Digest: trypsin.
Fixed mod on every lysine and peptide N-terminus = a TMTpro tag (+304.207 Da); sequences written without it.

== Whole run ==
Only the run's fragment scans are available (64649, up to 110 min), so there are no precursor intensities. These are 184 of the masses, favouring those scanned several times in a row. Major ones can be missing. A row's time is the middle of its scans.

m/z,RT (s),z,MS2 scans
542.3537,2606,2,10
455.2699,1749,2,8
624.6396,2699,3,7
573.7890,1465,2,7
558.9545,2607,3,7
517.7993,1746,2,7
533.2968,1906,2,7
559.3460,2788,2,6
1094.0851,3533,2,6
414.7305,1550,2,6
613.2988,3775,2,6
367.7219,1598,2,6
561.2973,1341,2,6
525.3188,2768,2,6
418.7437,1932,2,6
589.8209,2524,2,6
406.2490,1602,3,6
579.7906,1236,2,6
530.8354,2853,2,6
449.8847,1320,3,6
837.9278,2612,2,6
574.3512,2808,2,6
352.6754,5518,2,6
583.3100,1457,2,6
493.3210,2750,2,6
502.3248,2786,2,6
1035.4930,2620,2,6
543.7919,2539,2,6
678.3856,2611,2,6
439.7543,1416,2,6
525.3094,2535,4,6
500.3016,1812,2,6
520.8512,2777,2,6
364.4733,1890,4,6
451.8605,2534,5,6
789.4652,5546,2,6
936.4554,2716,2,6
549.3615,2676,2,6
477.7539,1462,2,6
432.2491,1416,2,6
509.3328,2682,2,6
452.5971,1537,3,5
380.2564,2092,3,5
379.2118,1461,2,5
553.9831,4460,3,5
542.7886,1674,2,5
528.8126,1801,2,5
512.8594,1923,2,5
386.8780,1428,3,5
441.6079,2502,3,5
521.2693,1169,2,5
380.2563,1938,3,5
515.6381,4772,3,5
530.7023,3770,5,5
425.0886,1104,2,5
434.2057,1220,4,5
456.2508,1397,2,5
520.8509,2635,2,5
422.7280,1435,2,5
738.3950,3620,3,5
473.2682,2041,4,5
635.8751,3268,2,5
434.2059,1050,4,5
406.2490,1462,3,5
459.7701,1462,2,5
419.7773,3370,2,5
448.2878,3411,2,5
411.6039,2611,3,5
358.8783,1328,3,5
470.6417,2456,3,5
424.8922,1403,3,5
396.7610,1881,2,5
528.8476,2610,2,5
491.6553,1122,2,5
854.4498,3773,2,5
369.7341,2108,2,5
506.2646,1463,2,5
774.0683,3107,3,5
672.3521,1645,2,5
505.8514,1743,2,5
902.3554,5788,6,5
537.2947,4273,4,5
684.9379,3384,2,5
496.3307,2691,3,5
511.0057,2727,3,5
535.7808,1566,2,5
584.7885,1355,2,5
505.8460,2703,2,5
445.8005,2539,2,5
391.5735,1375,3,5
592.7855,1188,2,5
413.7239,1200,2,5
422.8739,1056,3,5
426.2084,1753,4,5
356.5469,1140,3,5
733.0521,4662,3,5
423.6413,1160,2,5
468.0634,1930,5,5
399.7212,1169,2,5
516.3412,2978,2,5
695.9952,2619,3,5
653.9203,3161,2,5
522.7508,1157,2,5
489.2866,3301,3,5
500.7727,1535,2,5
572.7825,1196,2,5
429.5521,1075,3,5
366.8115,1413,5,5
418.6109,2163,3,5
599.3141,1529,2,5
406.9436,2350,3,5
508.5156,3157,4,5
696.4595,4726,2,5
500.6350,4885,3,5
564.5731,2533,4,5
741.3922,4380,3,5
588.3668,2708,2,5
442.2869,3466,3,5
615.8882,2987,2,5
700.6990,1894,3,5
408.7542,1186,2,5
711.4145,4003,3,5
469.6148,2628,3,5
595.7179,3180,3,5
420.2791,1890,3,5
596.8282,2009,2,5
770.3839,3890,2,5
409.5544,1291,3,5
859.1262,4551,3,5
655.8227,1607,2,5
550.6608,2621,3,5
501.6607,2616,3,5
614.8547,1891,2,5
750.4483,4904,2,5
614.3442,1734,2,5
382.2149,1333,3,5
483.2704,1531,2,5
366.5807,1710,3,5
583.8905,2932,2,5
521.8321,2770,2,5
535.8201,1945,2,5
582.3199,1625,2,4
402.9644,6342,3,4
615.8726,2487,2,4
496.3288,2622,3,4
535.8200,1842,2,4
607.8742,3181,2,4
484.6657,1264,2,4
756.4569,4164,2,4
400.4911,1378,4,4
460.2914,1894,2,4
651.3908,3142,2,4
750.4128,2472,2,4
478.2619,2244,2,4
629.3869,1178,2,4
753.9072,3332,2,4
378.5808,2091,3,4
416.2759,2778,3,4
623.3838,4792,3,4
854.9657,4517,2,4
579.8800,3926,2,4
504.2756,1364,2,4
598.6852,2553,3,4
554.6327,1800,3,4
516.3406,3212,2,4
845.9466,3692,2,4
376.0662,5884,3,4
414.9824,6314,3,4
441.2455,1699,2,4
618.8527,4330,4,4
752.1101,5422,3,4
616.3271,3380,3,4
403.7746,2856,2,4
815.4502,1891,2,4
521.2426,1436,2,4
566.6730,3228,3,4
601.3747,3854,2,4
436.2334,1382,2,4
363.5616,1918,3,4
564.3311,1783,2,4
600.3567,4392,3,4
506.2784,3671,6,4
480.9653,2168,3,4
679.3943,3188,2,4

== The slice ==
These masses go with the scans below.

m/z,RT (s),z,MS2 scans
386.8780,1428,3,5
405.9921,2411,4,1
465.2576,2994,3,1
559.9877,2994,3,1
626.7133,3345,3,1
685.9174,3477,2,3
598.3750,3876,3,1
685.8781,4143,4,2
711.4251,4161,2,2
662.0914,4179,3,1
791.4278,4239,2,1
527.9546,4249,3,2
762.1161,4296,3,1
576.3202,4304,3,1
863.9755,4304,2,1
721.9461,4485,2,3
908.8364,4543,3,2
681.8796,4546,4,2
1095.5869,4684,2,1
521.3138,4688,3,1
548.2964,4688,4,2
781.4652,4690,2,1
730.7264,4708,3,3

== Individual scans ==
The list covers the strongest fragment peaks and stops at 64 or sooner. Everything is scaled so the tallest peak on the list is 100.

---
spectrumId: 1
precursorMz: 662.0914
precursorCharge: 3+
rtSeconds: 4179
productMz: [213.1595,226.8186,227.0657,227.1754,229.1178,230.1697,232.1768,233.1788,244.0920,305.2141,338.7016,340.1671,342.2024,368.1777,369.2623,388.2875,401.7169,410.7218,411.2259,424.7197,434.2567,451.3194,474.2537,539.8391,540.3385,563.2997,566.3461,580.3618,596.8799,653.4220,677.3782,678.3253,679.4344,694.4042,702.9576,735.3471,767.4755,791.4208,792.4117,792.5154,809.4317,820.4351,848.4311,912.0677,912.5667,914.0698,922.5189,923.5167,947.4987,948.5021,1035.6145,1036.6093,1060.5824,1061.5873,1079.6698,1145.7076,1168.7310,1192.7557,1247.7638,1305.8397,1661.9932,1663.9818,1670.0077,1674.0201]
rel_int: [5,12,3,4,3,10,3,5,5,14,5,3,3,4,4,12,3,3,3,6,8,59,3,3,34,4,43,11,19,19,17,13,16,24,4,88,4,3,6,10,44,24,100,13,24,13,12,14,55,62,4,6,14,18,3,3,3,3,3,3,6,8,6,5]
What each peak is:
y1 +K	451.32
y2 +E	580.36
y3 +V	679.43
y4 +I	792.52
y8	1247.76
b1++ +K	369.26
b4 +LND	1079.67
b4++	540.34
b5 +L	1192.76
b5++	596.88
b6 +I	1305.84
b6++	653.42
b7++ +V	702.96
b8++ +E	767.48
internal DLI	342.20
cleaved tag	305.21
Leading candidate: KLNDLIVEK
Match probability: 99%
Another precursor seems to contribute: EEDGIVLIDQDK/3 at m/z 661.37, with b2 563.30, y2 566.35, b3 678.33, y3 694.40, b4 735.35, y4 809.43, b5 848.43, y5 922.52, b6 947.50, b7 1060.58

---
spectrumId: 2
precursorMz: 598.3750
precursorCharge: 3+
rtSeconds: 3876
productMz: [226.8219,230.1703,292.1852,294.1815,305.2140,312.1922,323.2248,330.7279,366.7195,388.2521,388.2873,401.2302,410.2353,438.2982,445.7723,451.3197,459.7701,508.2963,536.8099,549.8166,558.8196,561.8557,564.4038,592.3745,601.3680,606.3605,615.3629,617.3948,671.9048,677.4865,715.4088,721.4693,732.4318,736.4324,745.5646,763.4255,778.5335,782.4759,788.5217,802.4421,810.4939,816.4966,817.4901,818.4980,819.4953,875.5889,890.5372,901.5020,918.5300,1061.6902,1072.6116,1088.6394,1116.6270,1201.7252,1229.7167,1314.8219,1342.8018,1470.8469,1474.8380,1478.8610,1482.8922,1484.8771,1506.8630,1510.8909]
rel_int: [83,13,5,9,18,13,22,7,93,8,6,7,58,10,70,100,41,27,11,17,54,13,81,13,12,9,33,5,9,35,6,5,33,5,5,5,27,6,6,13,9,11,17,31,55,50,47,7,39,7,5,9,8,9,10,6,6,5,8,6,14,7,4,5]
What each peak is:
y1 +K	451.32
y2 +L	564.40
y3 +L	677.49
y4 +T	778.53
y5 +P	875.59
y5++	438.30
y7 +SV	1061.69
b4	732.43
b4++	366.72
b5++ +S	410.24
b6 +V	918.53
b6++	459.77
b7++ +P	508.30
b8 +T	1116.63
b8++	558.82
b9 +L	1229.72
b9++	615.36
b10 +L	1342.80
b10++	671.90
b4-NH3	715.41
b5-NH3	802.44
b5-H2O++	401.23
b6-NH3	901.50
b8-H2O++	549.82
b9-H2O++	606.36
a6	890.54
a8	1088.64
a9	1201.73
prec-H2O+++	592.37
internal PTL-H2O	294.18
internal PTL	312.19
cleaved tag	305.21
Leading candidate: RGVDSVPTLLK
Match probability: 99%

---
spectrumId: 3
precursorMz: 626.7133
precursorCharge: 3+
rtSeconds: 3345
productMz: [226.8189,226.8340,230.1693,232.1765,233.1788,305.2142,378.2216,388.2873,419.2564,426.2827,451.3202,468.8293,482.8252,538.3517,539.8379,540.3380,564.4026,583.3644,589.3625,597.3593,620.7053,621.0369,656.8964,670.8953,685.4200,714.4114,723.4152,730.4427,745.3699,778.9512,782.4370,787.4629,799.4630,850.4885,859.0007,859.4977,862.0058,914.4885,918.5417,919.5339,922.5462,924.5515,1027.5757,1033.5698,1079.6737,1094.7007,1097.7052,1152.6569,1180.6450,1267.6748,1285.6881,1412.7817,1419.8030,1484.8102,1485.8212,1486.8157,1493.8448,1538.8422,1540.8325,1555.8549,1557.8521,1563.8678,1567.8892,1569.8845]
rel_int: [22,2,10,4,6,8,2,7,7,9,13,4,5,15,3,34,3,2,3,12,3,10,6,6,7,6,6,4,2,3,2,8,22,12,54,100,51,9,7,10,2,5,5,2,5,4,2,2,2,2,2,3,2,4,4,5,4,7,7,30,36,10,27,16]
What each peak is:
y1 +K	451.32
y2 +S	538.35
y3 +F	685.42
y4 +N	799.46
y5 +D	914.49
y6 +L	1027.58
y7++ +K	730.44
b1 +N	419.26
b2++ +K	426.28
b3++ +L	482.83
b4 +D	1079.67
b4++	540.34
b5++ +N	597.36
b6++ +F	670.90
b7++ +S	714.41
y4-NH3	782.44
prec-H2O+++	620.71
prec-NH3+++	621.04
cleaved tag	305.21
Leading candidate: NKLDNFSK
Match probability: 99%

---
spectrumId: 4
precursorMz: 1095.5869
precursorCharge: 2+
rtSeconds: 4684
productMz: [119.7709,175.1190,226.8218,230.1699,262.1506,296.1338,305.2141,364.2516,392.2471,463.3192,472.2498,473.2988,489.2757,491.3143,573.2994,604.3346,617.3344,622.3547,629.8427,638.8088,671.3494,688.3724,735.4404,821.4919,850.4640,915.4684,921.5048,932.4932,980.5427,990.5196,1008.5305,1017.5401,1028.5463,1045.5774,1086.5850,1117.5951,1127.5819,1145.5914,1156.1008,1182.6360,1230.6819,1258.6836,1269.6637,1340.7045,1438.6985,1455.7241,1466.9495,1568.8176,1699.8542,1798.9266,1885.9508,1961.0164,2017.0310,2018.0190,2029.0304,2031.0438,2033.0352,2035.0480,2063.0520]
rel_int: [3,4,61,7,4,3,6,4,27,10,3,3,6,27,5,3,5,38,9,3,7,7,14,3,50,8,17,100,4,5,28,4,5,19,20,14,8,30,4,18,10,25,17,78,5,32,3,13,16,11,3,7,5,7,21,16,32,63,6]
What each peak is:
y1 +R	175.12
y2 +S	262.15
y4 +NI	489.28
y5 +Q	617.33
y6 +A	688.37
y8 +PF	932.49
y9 +L	1045.58
y10 +H	1182.64
y11 +S	1269.66
y12 +A	1340.70
y13 +D	1455.72
y14 +I	1568.82
y15 +M	1699.85
y16 +V	1798.93
b1 +S	392.25
b2 +V	491.31
b3 +M	622.35
b4 +I	735.44
b5 +D	850.46
b6 +A	921.50
b7 +S	1008.53
b8 +H	1145.59
b8++	573.30
b9 +L	1258.68
b9++	629.84
y4-NH3	472.25
y6-NH3	671.35
y8-NH3	915.47
y9-NH3	1028.55
y13-NH3	1438.70
b2-H2O	473.30
b7-H2O	990.52
b8-H2O	1127.58
a1	364.25
a2	463.32
a7	980.54
a8	1117.60
a9	1230.68
prec-H2O++	1086.59
internal ASH	296.13
cleaved tag	305.21
Leading candidate: SVMIDASHLPFAQNISR
Match probability: 99%

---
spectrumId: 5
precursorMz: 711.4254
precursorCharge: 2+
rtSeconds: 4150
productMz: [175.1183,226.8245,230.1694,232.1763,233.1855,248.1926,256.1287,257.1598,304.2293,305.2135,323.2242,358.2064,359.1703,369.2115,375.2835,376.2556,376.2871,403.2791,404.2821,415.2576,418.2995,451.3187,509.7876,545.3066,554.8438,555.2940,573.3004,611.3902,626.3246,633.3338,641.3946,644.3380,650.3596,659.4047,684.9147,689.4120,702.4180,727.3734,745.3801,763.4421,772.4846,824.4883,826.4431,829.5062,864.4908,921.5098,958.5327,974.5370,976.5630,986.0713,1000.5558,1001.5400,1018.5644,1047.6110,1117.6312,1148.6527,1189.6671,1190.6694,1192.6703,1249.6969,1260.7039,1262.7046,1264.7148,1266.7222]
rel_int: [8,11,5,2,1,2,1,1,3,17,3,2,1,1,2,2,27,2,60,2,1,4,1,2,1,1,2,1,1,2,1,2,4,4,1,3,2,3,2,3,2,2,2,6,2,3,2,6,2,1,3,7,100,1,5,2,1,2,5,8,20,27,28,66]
What each peak is:
y1 +R	175.12
y6	650.36
y7 +I	763.44
y8 +T	864.49
y9 +G	921.51
y10 +P	1018.56
y10++	509.79
b1 +V	404.28
b4 +PGT	659.40
b5 +I	772.48
b6 +G	829.51
b8 +FA	1047.61
b9 +T	1148.65
y2-NH3	257.16
y3-NH3	358.21
y6-NH3	633.33
y10-H2O	1000.56
y10-NH3	1001.54
b4-H2O	641.39
a1	376.29
prec-H2O++	702.42
internal PGT	256.13
internal PGTI	369.21
internal PGTIGF	573.30
cleaved tag	305.21
Leading candidate: VPGTIGFATVR
Match probability: 99%

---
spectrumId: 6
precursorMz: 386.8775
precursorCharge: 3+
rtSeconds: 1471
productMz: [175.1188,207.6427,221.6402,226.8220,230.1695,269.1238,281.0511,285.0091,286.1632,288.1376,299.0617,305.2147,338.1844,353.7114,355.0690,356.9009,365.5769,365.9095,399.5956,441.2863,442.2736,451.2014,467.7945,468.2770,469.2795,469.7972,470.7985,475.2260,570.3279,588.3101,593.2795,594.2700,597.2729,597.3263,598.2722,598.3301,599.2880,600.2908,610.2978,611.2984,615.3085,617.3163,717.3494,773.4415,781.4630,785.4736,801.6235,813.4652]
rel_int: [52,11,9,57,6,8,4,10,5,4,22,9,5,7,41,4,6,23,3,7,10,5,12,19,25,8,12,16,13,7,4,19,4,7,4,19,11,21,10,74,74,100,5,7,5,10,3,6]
What each peak is: nothing assigned
Leading candidate: no reliable match

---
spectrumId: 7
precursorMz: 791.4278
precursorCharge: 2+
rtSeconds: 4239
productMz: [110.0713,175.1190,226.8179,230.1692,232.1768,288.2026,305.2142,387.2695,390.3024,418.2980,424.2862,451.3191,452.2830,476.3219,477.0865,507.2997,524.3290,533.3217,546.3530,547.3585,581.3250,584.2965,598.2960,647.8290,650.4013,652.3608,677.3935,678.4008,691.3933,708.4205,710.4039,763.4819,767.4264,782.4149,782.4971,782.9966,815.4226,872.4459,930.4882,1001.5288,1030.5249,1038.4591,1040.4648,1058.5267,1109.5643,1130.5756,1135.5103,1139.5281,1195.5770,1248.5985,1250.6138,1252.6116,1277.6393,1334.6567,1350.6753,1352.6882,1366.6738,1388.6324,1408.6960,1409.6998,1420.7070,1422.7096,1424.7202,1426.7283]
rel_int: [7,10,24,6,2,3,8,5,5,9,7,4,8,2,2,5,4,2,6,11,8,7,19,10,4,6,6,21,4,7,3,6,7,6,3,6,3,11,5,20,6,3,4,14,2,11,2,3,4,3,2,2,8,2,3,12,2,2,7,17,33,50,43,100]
What each peak is:
y1 +R	175.12
y2 +I	288.20
y3 +V	387.27
y4 +H	524.33
y5 +W	710.40
y6 +G	767.43
y7 +Y	930.49
y8 +A	1001.53
y9 +E	1130.58
b1 +F	452.28
b2 +E	581.33
b3 +A	652.36
b4 +Y	815.42
b5 +G	872.45
b6 +W	1058.53
b7 +H	1195.58
b7++	598.30
b8++ +V	647.83
y4-NH3	507.30
a1	424.29
a6	1030.52
prec-H2O++	782.41
H immonium	110.07
cleaved tag	305.21
Leading candidate: FEAYGWHVIR
Match probability: 99%

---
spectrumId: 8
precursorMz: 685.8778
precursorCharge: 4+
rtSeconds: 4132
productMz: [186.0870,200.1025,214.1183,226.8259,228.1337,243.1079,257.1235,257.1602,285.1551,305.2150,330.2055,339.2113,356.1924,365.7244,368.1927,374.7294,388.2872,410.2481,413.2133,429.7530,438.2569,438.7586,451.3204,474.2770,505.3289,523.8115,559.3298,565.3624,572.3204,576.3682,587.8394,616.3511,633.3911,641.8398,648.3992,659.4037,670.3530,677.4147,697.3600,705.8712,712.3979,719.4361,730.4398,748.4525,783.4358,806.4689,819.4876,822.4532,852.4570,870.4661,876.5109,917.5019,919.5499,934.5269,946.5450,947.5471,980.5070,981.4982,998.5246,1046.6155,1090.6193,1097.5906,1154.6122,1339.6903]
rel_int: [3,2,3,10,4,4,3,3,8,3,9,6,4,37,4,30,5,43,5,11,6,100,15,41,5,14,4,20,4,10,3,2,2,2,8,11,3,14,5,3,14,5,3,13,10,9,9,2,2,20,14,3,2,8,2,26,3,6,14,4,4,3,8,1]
What each peak is:
y1 +K	451.32
y2 +N	565.36
y3 +M[Oxidation]	712.40
y4 +A	783.44
y5 +S	870.47
y6 +Q	998.52
y7 +V	1097.59
y8 +G	1154.61
y9++ +Q	641.84
y10 +G	1339.69
y10++	670.35
y11++ +A	705.87
b2 +SL	505.33
b3 +A	576.37
b4 +T	677.41
b5 +A	748.45
b6 +A	819.49
b7 +G	876.51
b8 +A	947.55
b9 +V	1046.62
y3-CH4SO	648.40
y4-CH4SO	719.44
y5-CH4SO	806.47
y5-H2O	852.46
y6-CH4SO	934.53
y6-H2O	980.51
y6-NH3	981.50
y8-CH4SO	1090.62
y11-NH3++	697.36
b4-H2O	659.40
b5-H2O	730.44
a8	919.55
internal AGG	186.09
internal AAG	200.10
internal GGV	214.12
internal GAV	228.13
internal GQG	243.11
internal AGQ	257.12
internal QGV	285.16
internal VAGQ	356.19
internal QGVQ	413.21
cleaved tag	305.22
Leading candidate: SLATAAGAVAGGVAGQGVQSAM[Oxidation]NK
Match probability: 99%

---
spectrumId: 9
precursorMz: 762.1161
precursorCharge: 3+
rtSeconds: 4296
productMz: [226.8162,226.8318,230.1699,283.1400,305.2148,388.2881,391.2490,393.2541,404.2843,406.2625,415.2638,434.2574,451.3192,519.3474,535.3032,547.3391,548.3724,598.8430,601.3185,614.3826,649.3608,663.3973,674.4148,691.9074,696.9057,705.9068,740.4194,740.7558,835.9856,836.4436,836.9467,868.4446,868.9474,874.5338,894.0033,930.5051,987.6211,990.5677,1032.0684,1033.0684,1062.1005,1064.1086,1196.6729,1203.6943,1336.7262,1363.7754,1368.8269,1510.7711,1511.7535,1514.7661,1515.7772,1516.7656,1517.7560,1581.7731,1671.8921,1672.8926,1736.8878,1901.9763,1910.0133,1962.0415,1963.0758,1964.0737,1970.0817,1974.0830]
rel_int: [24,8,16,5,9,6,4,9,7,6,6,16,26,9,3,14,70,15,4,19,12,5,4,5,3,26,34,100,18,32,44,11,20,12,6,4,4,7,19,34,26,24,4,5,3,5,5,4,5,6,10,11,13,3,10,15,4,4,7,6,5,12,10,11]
What each peak is:
y1 +K	451.32
y2 +Y	614.38
y4 +LF	874.53
y5 +L	987.62
y7 +DT	1203.69
b1 +T	406.26
b2 +E	535.30
b5 +NKD	1196.67
b5++	598.84
b6++ +T	649.36
b7++ +L	705.91
b9++ +LF	835.99
b7-H2O++	696.91
cleaved tag	305.21
Leading candidate: TENKDTLLFYK
Match probability: 99%

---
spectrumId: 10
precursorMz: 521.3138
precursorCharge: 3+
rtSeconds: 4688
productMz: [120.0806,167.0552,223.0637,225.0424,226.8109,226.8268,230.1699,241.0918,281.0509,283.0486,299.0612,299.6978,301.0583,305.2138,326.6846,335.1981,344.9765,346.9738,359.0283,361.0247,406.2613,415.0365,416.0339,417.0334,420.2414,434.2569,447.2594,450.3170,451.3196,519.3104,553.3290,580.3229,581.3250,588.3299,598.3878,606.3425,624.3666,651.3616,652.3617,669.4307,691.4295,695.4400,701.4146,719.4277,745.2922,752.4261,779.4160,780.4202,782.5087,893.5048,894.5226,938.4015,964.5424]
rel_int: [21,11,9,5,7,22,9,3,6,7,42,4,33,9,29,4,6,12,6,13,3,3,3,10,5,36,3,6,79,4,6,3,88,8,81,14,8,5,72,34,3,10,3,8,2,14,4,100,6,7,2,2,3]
What each peak is:
y1 +K	451.32
y2 +F	598.39
y2++	299.70
y3 +A	669.43
y4 +L	782.51
b1 +E	434.26
b2 +F	581.33
b3 +A	652.36
b4 +Q	780.42
b5 +L	893.50
b6 +A	964.54
a1	406.26
a2	553.33
a3	624.37
a4	752.43
F immonium	120.08
cleaved tag	305.21
Leading candidate: EFAQLAFK
Match probability: 99%

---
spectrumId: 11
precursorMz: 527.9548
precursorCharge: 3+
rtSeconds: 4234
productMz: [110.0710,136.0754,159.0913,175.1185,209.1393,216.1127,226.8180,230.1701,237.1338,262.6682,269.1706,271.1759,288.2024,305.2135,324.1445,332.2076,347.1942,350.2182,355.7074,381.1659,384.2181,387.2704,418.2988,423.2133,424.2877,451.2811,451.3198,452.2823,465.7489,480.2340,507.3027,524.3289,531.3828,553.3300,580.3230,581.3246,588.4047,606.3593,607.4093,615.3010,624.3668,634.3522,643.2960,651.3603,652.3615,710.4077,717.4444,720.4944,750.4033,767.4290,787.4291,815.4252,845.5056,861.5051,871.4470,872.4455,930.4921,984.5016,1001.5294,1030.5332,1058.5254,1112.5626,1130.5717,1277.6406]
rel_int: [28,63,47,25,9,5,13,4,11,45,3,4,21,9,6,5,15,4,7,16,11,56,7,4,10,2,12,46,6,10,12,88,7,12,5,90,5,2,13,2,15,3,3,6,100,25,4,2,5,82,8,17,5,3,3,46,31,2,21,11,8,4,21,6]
Same neutral mass as scan 7, in a different charge state and at about the same time. Shared peaks include scan 7's y2, y3, y4, y5, y6, y7, y8 and y9.
What each peak is:
y1 +R	175.12
y2 +I	288.20
y3 +V	387.27
y4 +H	524.33
y4++	262.67
y5 +W	710.41
y5++	355.71
y6 +G	767.43
y6++	384.22
y7 +Y	930.49
y7++	465.75
y8 +A	1001.53
y9 +E	1130.57
b1 +F	452.28
b2 +E	581.32
b3 +A	652.36
b4 +Y	815.43
b5 +G	872.45
b6 +W	1058.53
y2-NH3	271.18
y4-NH3	507.30
y5-NH3++	347.19
y6-NH3	750.40
y8-NH3	984.50
y9-H2O	1112.56
b3-H2O	634.35
a1	424.29
a2	553.33
a3	624.37
a4	787.43
a6	1030.53
internal HV-CO	209.14
internal HV	237.13
internal WH	324.14
internal HVI	350.22
internal GWH	381.17
internal WHV	423.21
internal GWHV	480.23
H immonium	110.07
Y immonium	136.08
W immonium	159.09
cleaved tag	305.21
Leading candidate: FEAYGWHVIR
Match probability: 99%

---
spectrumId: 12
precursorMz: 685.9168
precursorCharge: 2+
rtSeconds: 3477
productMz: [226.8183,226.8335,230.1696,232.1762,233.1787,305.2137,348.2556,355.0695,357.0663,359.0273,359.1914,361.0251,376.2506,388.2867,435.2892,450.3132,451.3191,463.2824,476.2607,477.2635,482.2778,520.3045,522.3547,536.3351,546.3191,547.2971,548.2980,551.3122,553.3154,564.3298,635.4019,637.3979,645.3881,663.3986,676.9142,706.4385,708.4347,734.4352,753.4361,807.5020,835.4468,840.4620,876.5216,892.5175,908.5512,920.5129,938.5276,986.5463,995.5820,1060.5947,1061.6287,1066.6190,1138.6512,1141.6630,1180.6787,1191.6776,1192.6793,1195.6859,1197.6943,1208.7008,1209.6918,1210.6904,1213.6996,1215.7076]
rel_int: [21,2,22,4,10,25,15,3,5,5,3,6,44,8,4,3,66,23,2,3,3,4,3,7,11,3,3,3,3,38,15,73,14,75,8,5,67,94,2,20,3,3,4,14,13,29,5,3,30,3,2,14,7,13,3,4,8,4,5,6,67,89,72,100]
What each peak is:
y1 +K	451.32
y2 +W	637.40
y3 +A	708.43
y4 +V	807.50
y5 +T	908.55
y6 +S	995.58
b1 +A	376.25
b2 +S	463.28
b3 +T	564.33
b4 +V	663.40
b5 +A	734.44
b6 +W	920.51
b3-H2O	546.32
b4-H2O	645.39
a1	348.26
a2	435.29
a3	536.34
a4	635.40
a5	706.44
a6	892.52
prec-H2O++	676.91
internal STVA	359.19
cleaved tag	305.21
Leading candidate: ASTVAWK
Match probability: 99%

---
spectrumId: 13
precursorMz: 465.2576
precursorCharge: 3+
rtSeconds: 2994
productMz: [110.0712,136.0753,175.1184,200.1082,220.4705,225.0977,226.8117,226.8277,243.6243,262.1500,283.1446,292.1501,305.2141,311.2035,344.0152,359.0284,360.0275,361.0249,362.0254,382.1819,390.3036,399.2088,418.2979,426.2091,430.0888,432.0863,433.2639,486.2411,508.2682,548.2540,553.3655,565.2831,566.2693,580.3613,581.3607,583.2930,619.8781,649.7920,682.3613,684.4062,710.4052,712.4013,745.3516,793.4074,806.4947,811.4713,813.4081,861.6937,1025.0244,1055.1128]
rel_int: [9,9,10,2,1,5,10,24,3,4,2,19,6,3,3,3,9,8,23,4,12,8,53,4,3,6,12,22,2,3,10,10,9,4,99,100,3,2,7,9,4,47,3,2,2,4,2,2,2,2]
What each peak is:
y1 +R	175.12
y2 +S	262.15
y3 +H	399.21
y3++	200.11
y4 +S	486.24
y4++	243.62
y5 +P	583.29
y5++	292.15
y6 +V	682.36
y7 +M	813.41
b1 +I	418.30
b2 +Y	581.36
b3 +M	712.40
b4 +V	811.47
y3-NH3	382.18
y5-H2O	565.28
y5-NH3	566.27
y5-H2O++	283.14
a1	390.30
a2	553.37
a3	684.41
internal SH	225.10
H immonium	110.07
Y immonium	136.08
cleaved tag	305.21
Leading candidate: IYMVPSHSR
Match probability: 99%

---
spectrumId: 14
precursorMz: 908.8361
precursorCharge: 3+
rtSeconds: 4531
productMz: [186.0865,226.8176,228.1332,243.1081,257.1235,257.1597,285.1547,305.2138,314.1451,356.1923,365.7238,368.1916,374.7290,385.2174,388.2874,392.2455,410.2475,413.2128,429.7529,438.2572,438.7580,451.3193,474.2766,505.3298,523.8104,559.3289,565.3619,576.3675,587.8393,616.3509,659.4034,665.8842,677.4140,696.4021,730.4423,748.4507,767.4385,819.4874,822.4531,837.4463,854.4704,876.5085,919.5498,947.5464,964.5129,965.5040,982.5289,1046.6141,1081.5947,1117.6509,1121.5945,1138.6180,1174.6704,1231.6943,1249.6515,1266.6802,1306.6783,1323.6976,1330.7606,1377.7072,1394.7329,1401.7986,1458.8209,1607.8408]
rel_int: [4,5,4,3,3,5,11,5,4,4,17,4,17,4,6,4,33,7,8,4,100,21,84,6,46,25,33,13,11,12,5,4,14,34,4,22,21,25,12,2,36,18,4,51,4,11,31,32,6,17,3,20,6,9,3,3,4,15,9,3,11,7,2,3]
Compared with scan 8, the neutral mass is about 16.00 Da lighter. Shared peaks include scan 8's b4, b5, b6, b7, b8, b9, y1 and y2. Shifted by that mass: that scan's y3 to 696.40, y4 to 767.44, y5 to 854.47, y6 to 982.53, y7 to 1081.59.
What each peak is:
y1 +K	451.32
y2 +N	565.36
y3 +M	696.40
y4 +A	767.44
y5 +S	854.47
y6 +Q	982.53
y7 +V	1081.59
y8 +G	1138.62
y9 +Q	1266.68
y10 +G	1323.70
y11 +A	1394.73
y14 +GGV	1607.84
b1 +S	392.25
b2 +L	505.33
b3 +A	576.37
b4 +T	677.41
b5 +A	748.45
b6 +A	819.49
b7 +G	876.51
b8 +A	947.55
b9 +V	1046.61
b10 +A	1117.65
b11 +G	1174.67
b12 +G	1231.69
b13 +V	1330.76
b14 +A	1401.80
b15 +G	1458.82
y5-NH3	837.45
y6-H2O	964.51
y6-NH3	965.50
y8-NH3	1121.59
y9-NH3	1249.65
y10-NH3	1306.68
y11-NH3	1377.71
b4-H2O	659.40
b5-H2O	730.44
a8	919.55
internal GQ	186.09
internal VQ	228.13
internal GQG	243.11
internal AGQ	257.12
internal QGV	285.15
internal AGQG	314.15
internal VAGQ	356.19
internal QGVQ	413.21
cleaved tag	305.21
Leading candidate: SLATAAGAVAGGVAGQGVQSAMNK
Match probability: 99%

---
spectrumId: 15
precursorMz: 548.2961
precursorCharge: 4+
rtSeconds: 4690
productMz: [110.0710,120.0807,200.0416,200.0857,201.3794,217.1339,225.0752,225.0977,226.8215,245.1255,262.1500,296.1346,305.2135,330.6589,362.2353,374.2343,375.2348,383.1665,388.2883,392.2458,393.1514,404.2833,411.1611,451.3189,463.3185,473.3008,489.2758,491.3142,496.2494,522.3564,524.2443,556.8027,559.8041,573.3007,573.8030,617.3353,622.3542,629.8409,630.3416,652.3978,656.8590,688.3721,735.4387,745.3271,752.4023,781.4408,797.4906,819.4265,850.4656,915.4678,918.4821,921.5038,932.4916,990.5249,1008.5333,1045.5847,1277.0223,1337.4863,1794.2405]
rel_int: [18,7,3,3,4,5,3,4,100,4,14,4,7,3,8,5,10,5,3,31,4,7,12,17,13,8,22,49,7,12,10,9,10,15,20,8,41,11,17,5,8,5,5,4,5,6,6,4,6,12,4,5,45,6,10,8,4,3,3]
Same neutral mass as scan 4, in a different charge state and at about the same time. Recurring here: that scan's b8++, b9++, y2, y4, y5, y6, y8 and y9.
What each peak is:
y2 +SR	262.15
y3 +I	375.23
y4 +N	489.28
y5 +Q	617.34
y6 +A	688.37
y8 +PF	932.49
y9 +L	1045.58
b1 +S	392.25
b2 +V	491.31
b3 +M	622.35
b4 +I	735.44
b5 +D	850.47
b6 +A	921.50
b7 +S	1008.53
b8++ +H	573.30
b9++ +L	629.84
y2-NH3	245.13
y8-NH3	915.47
b2-H2O	473.30
b7-H2O	990.52
a2	463.32
internal SH	225.10
internal ASH	296.13
internal DASH	411.16
H immonium	110.07
F immonium	120.08
cleaved tag	305.21
b8++ 13C	573.80
Leading candidate: SVMIDASHLPFAQNISR
Match probability: 99%

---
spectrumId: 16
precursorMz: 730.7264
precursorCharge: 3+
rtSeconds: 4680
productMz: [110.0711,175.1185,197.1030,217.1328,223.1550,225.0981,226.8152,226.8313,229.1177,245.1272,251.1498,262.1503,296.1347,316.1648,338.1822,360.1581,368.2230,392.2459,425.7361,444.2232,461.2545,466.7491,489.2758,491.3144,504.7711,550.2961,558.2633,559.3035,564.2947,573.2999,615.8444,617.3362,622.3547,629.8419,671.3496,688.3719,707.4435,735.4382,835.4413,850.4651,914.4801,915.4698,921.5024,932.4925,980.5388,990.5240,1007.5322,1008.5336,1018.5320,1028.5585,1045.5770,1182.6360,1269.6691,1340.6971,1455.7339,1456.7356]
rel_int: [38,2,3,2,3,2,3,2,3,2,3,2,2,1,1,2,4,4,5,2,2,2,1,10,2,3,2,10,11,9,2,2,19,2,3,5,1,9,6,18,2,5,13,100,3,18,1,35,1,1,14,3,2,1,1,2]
The same neutral mass as scan 4, in a different charge state and at about the same time. Recurring here: that scan's y5, y6, y8, y9, y10, y11, y12 and y13.
What each peak is:
y1 +R	175.12
y2 +S	262.15
y4 +NI	489.28
y5 +Q	617.34
y6 +A	688.37
y7 +F	835.44
y8 +P	932.49
y8++	466.75
y9 +L	1045.58
y10 +H	1182.64
y11 +S	1269.67
y12 +A	1340.70
y13 +D	1455.73
b1 +S	392.25
b2 +V	491.31
b3 +M	622.35
b4 +I	735.44
b5 +D	850.47
b6 +A	921.50
b7 +S	1008.53
b8++ +H	573.30
b9++ +L	629.84
y2-NH3	245.13
y6-NH3	671.35
y8-H2O	914.48
y8-NH3	915.47
y9-NH3	1028.56
b7-H2O	990.52
b8-H2O++	564.29
a4	707.44
a7	980.54
internal SH-CO	197.10
internal HL-CO	223.16
internal SH	225.10
internal ID	229.12
internal HL	251.15
internal ASH	296.13
internal PFA	316.16
internal SHL	338.18
internal MID	360.16
internal PFAQ	444.22
internal PFAQN	558.26
H immonium	110.07
y13 13C	1456.74
Leading candidate: SVMIDASHLPFAQNISR
Match probability: 99%

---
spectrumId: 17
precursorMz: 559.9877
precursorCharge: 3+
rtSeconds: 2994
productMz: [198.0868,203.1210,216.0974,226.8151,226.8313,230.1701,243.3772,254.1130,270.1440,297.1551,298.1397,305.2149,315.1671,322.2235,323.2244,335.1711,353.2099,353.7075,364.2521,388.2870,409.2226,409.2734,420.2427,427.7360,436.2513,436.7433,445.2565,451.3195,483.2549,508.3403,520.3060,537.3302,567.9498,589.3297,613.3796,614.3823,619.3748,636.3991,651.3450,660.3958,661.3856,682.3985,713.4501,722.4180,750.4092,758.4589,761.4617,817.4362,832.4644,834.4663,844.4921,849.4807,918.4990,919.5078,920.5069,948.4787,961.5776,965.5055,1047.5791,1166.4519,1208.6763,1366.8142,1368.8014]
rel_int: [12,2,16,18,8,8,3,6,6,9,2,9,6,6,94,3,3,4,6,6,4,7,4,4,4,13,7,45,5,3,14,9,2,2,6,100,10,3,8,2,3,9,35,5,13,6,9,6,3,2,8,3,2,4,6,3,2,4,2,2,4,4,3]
What each peak is:
y1 +K	451.32
y2 +Y	614.38
y3 +V	713.45
y4 +M	844.49
b2 +NT	520.31
b3 +V	619.37
b5 +SQ	834.47
b6 +M	965.51
b5-NH3	817.44
b6-NH3	948.48
internal VSQ-H2O	297.16
internal VSQ	315.17
cleaved tag	305.21
Leading candidate: NTVSQMVYK
Match probability: 99%

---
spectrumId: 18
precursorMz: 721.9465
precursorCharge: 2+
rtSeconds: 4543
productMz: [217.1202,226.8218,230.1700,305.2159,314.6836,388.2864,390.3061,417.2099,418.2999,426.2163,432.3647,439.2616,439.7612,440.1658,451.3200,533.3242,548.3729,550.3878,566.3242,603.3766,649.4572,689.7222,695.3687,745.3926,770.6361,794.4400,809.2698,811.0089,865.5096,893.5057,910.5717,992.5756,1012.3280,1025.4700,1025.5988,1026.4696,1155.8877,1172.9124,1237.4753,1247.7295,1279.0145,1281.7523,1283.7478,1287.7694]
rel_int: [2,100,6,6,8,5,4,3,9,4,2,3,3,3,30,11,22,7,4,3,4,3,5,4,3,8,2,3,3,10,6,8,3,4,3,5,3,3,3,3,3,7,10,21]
What each peak is:
y1 +K	451.32
y2 +V	550.39
y3 +V	649.46
y5 +FN	910.57
y6 +D	1025.60
b1 +L	418.30
b2 +D	533.32
b4 +FN	794.44
b5 +V	893.51
b6 +V	992.58
a1	390.31
a5	865.51
cleaved tag	305.22
Leading candidate: LDFNVVK
Match probability: 95%

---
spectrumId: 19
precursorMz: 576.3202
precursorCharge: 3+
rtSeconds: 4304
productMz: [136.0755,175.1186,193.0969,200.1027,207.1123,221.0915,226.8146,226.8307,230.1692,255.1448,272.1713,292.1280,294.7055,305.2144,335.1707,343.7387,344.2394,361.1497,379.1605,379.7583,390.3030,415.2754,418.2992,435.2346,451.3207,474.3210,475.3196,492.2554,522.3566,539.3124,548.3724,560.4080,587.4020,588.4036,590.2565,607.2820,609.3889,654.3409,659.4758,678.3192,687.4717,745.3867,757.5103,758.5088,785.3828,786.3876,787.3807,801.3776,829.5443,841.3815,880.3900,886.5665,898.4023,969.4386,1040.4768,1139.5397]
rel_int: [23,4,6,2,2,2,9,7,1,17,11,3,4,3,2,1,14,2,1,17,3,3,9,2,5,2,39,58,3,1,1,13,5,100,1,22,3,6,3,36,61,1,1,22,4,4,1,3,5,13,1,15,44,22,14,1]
What each peak is:
y1 +R	175.12
y2 +P	272.17
y3 +Y	435.23
y4 +G	492.26
y5 +D	607.28
y6 +A	678.32
y7 +Y	841.38
y8 +G	898.40
y9 +A	969.44
y10 +A	1040.48
y11 +V	1139.54
b1 +I	418.30
b2 +G	475.32
b3 +I	588.40
b4 +V	687.47
b5 +A	758.51
b6 +A	829.54
b7 +G	886.57
y2-NH3	255.14
y5-NH3	590.26
y8-H2O	880.39
a1	390.30
a3	560.41
a4	659.48
internal GY-CO	193.10
internal AAG	200.10
internal GY	221.09
internal AGY	292.13
Y immonium	136.08
cleaved tag	305.21
Leading candidate: IGIVAAGYADGYPR
Match probability: 99%

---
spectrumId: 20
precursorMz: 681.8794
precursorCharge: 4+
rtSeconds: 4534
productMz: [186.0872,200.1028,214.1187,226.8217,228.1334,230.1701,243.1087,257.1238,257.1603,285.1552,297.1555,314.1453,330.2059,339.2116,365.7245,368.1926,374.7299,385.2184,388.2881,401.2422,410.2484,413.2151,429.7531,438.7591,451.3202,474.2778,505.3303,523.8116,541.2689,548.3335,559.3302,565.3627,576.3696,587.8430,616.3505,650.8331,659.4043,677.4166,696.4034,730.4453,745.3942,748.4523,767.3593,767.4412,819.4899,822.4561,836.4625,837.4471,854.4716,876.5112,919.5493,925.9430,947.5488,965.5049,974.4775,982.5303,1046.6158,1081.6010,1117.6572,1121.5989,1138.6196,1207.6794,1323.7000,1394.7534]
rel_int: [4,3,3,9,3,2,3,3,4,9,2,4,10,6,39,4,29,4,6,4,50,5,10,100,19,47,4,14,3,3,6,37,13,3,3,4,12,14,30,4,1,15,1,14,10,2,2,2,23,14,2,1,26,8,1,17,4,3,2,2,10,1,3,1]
Same neutral mass as scan 14, in a different charge state and at about the same time. The peaks in common include that scan's y2, y3, y4, y5, y6, y7, y8 and y10.
What each peak is:
y1 +K	451.32
y2 +N	565.36
y3 +M	696.40
y4 +A	767.44
y5 +S	854.47
y6 +Q	982.53
y7 +V	1081.60
y8 +G	1138.62
y10 +GQ	1323.70
b2 +SL	505.33
b3 +A	576.37
b4 +T	677.42
b5 +A	748.45
b6 +A	819.49
b7 +G	876.51
b8 +A	947.55
b9 +V	1046.62
b10 +A	1117.66
y2-NH3	548.33
y5-H2O	836.46
y5-NH3	837.45
y6-NH3	965.50
y8-NH3	1121.60
b4-H2O	659.40
b5-H2O	730.45
a8	919.55
internal GQ	186.09
internal AAG	200.10
internal GGV	214.12
internal VQ	228.13
internal GQG	243.11
internal AGQ	257.12
internal QGV	285.16
internal AGQG	314.15
internal QGVQ	413.22
Leading candidate: SLATAAGAVAGGVAGQGVQSAMNK
Match probability: 99%

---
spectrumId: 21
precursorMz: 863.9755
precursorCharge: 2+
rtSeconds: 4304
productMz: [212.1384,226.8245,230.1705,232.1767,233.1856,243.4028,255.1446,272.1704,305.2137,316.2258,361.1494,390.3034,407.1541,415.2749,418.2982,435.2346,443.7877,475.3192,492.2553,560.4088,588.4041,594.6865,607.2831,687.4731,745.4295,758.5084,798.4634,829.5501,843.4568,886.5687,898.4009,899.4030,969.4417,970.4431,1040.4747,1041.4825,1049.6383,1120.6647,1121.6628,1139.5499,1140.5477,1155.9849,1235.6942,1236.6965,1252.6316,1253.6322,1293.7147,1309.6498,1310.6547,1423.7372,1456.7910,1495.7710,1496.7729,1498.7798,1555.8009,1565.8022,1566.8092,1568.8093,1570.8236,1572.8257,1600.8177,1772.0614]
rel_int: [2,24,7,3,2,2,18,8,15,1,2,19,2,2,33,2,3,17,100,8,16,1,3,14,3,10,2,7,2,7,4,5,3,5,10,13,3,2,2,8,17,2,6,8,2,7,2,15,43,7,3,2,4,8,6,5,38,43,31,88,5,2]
Same neutral mass as scan 19, at another charge and at about the same time. Shared peaks include that scan's y2, y3, y4, y5, y8, y9, y10 and y11.
What each peak is:
y2 +PR	272.17
y3 +Y	435.23
y4 +G	492.26
y5 +D	607.28
y8 +GYA	898.40
y9 +A	969.44
y10 +A	1040.47
y11 +V	1139.55
y12 +I	1252.63
y13 +G	1309.65
b1 +I	418.30
b2 +G	475.32
b3 +I	588.40
b4 +V	687.47
b5 +A	758.51
b6 +A	829.55
b7 +G	886.57
b8 +Y	1049.64
b9 +A	1120.66
b10 +D	1235.69
y2-NH3	255.14
a1	390.30
a3	560.41
internal GYAD	407.15
cleaved tag	305.21
y10 13C	1041.48
b9 13C	1121.66
b10 13C	1236.70
Leading candidate: IGIVAAGYADGYPR
Match probability: 99%

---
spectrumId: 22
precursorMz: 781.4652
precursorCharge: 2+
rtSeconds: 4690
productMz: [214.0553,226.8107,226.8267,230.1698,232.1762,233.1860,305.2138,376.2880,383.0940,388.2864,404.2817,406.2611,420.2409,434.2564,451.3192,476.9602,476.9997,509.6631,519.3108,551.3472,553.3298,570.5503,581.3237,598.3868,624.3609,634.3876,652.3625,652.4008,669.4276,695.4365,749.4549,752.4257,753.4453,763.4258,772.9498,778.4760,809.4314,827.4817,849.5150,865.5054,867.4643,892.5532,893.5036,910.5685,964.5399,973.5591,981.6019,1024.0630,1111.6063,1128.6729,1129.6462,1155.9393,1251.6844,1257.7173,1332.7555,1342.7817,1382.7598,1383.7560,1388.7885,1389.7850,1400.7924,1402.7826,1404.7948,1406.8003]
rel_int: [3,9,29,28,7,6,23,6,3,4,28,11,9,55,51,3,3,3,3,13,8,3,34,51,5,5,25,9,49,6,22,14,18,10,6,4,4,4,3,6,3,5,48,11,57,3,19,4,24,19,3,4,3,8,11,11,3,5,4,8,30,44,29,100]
The same neutral mass as scan 10, in a different charge state and at about the same time. The peaks in common include that scan's b1, b2, b3, b5, b6, y1, y2 and y3.
What each peak is:
y1 +K	451.32
y2 +F	598.39
y3 +A	669.43
y5 +QL	910.57
y6 +A	981.60
y7 +F	1128.67
b1 +E	434.26
b2 +F	581.32
b3 +A	652.36
b5 +QL	893.50
b6 +A	964.54
b7 +F	1111.61
y3-NH3	652.40
a1	406.26
a2	553.33
a3	624.36
a5	865.51
prec-NH3++	772.95
cleaved tag	305.21
Leading candidate: EFAQLAFK
Match probability: 99%

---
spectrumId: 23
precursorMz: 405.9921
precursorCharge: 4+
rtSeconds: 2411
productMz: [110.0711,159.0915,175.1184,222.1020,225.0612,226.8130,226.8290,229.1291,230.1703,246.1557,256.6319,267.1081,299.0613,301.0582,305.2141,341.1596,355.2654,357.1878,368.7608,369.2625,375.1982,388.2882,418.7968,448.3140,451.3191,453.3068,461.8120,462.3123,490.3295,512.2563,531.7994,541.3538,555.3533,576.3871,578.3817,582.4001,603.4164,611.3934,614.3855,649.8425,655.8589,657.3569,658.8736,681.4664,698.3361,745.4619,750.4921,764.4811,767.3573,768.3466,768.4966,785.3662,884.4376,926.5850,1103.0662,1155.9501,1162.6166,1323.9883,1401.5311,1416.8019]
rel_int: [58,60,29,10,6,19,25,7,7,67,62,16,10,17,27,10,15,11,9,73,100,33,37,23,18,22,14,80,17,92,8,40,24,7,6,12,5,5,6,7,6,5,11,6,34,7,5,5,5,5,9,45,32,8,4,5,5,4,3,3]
What each peak is:
y1 +R	175.12
y2 +A	246.16
y3 +E	375.20
y4 +H	512.26
y4++	256.63
y5 +W	698.34
y6 +S	785.37
y7 +V	884.44
b1++ +K	369.26
b2++ +V	418.80
b3++ +S	462.31
b4++ +W	555.35
y2-NH3	229.13
y3-H2O	357.19
y5-NH3++	341.16
y6-H2O	767.36
y6-NH3	768.35
b3-H2O++	453.31
internal HE	267.11
H immonium	110.07
W immonium	159.09
cleaved tag	305.21
Leading candidate: KVSWHEAR
Match probability: 99%

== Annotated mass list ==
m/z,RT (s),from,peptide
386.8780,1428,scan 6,unassigned
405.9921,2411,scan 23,KVSWHEAR
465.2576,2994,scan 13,IYMVPSHSR
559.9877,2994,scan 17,NTVSQMVYK
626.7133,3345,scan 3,NKLDNFSK
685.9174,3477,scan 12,ASTVAWK
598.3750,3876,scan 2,RGVDSVPTLLK
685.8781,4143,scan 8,SLATAAGAVAGGVAGQGVQSAM[Oxidation]NK
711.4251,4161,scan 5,VPGTIGFATVR
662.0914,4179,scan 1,KLNDLIVEK
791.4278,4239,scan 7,FEAYGWHVIR
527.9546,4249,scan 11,FEAYGWHVIR
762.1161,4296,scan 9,TENKDTLLFYK
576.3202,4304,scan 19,IGIVAAGYADGYPR
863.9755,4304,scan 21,IGIVAAGYADGYPR
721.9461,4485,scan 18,LDFNVVK
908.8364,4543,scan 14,SLATAAGAVAGGVAGQGVQSAMNK
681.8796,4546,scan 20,SLATAAGAVAGGVAGQGVQSAMNK
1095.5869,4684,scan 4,SVMIDASHLPFAQNISR
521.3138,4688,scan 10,EFAQLAFK
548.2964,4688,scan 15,SVMIDASHLPFAQNISR
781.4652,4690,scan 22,EFAQLAFK
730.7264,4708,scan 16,SVMIDASHLPFAQNISR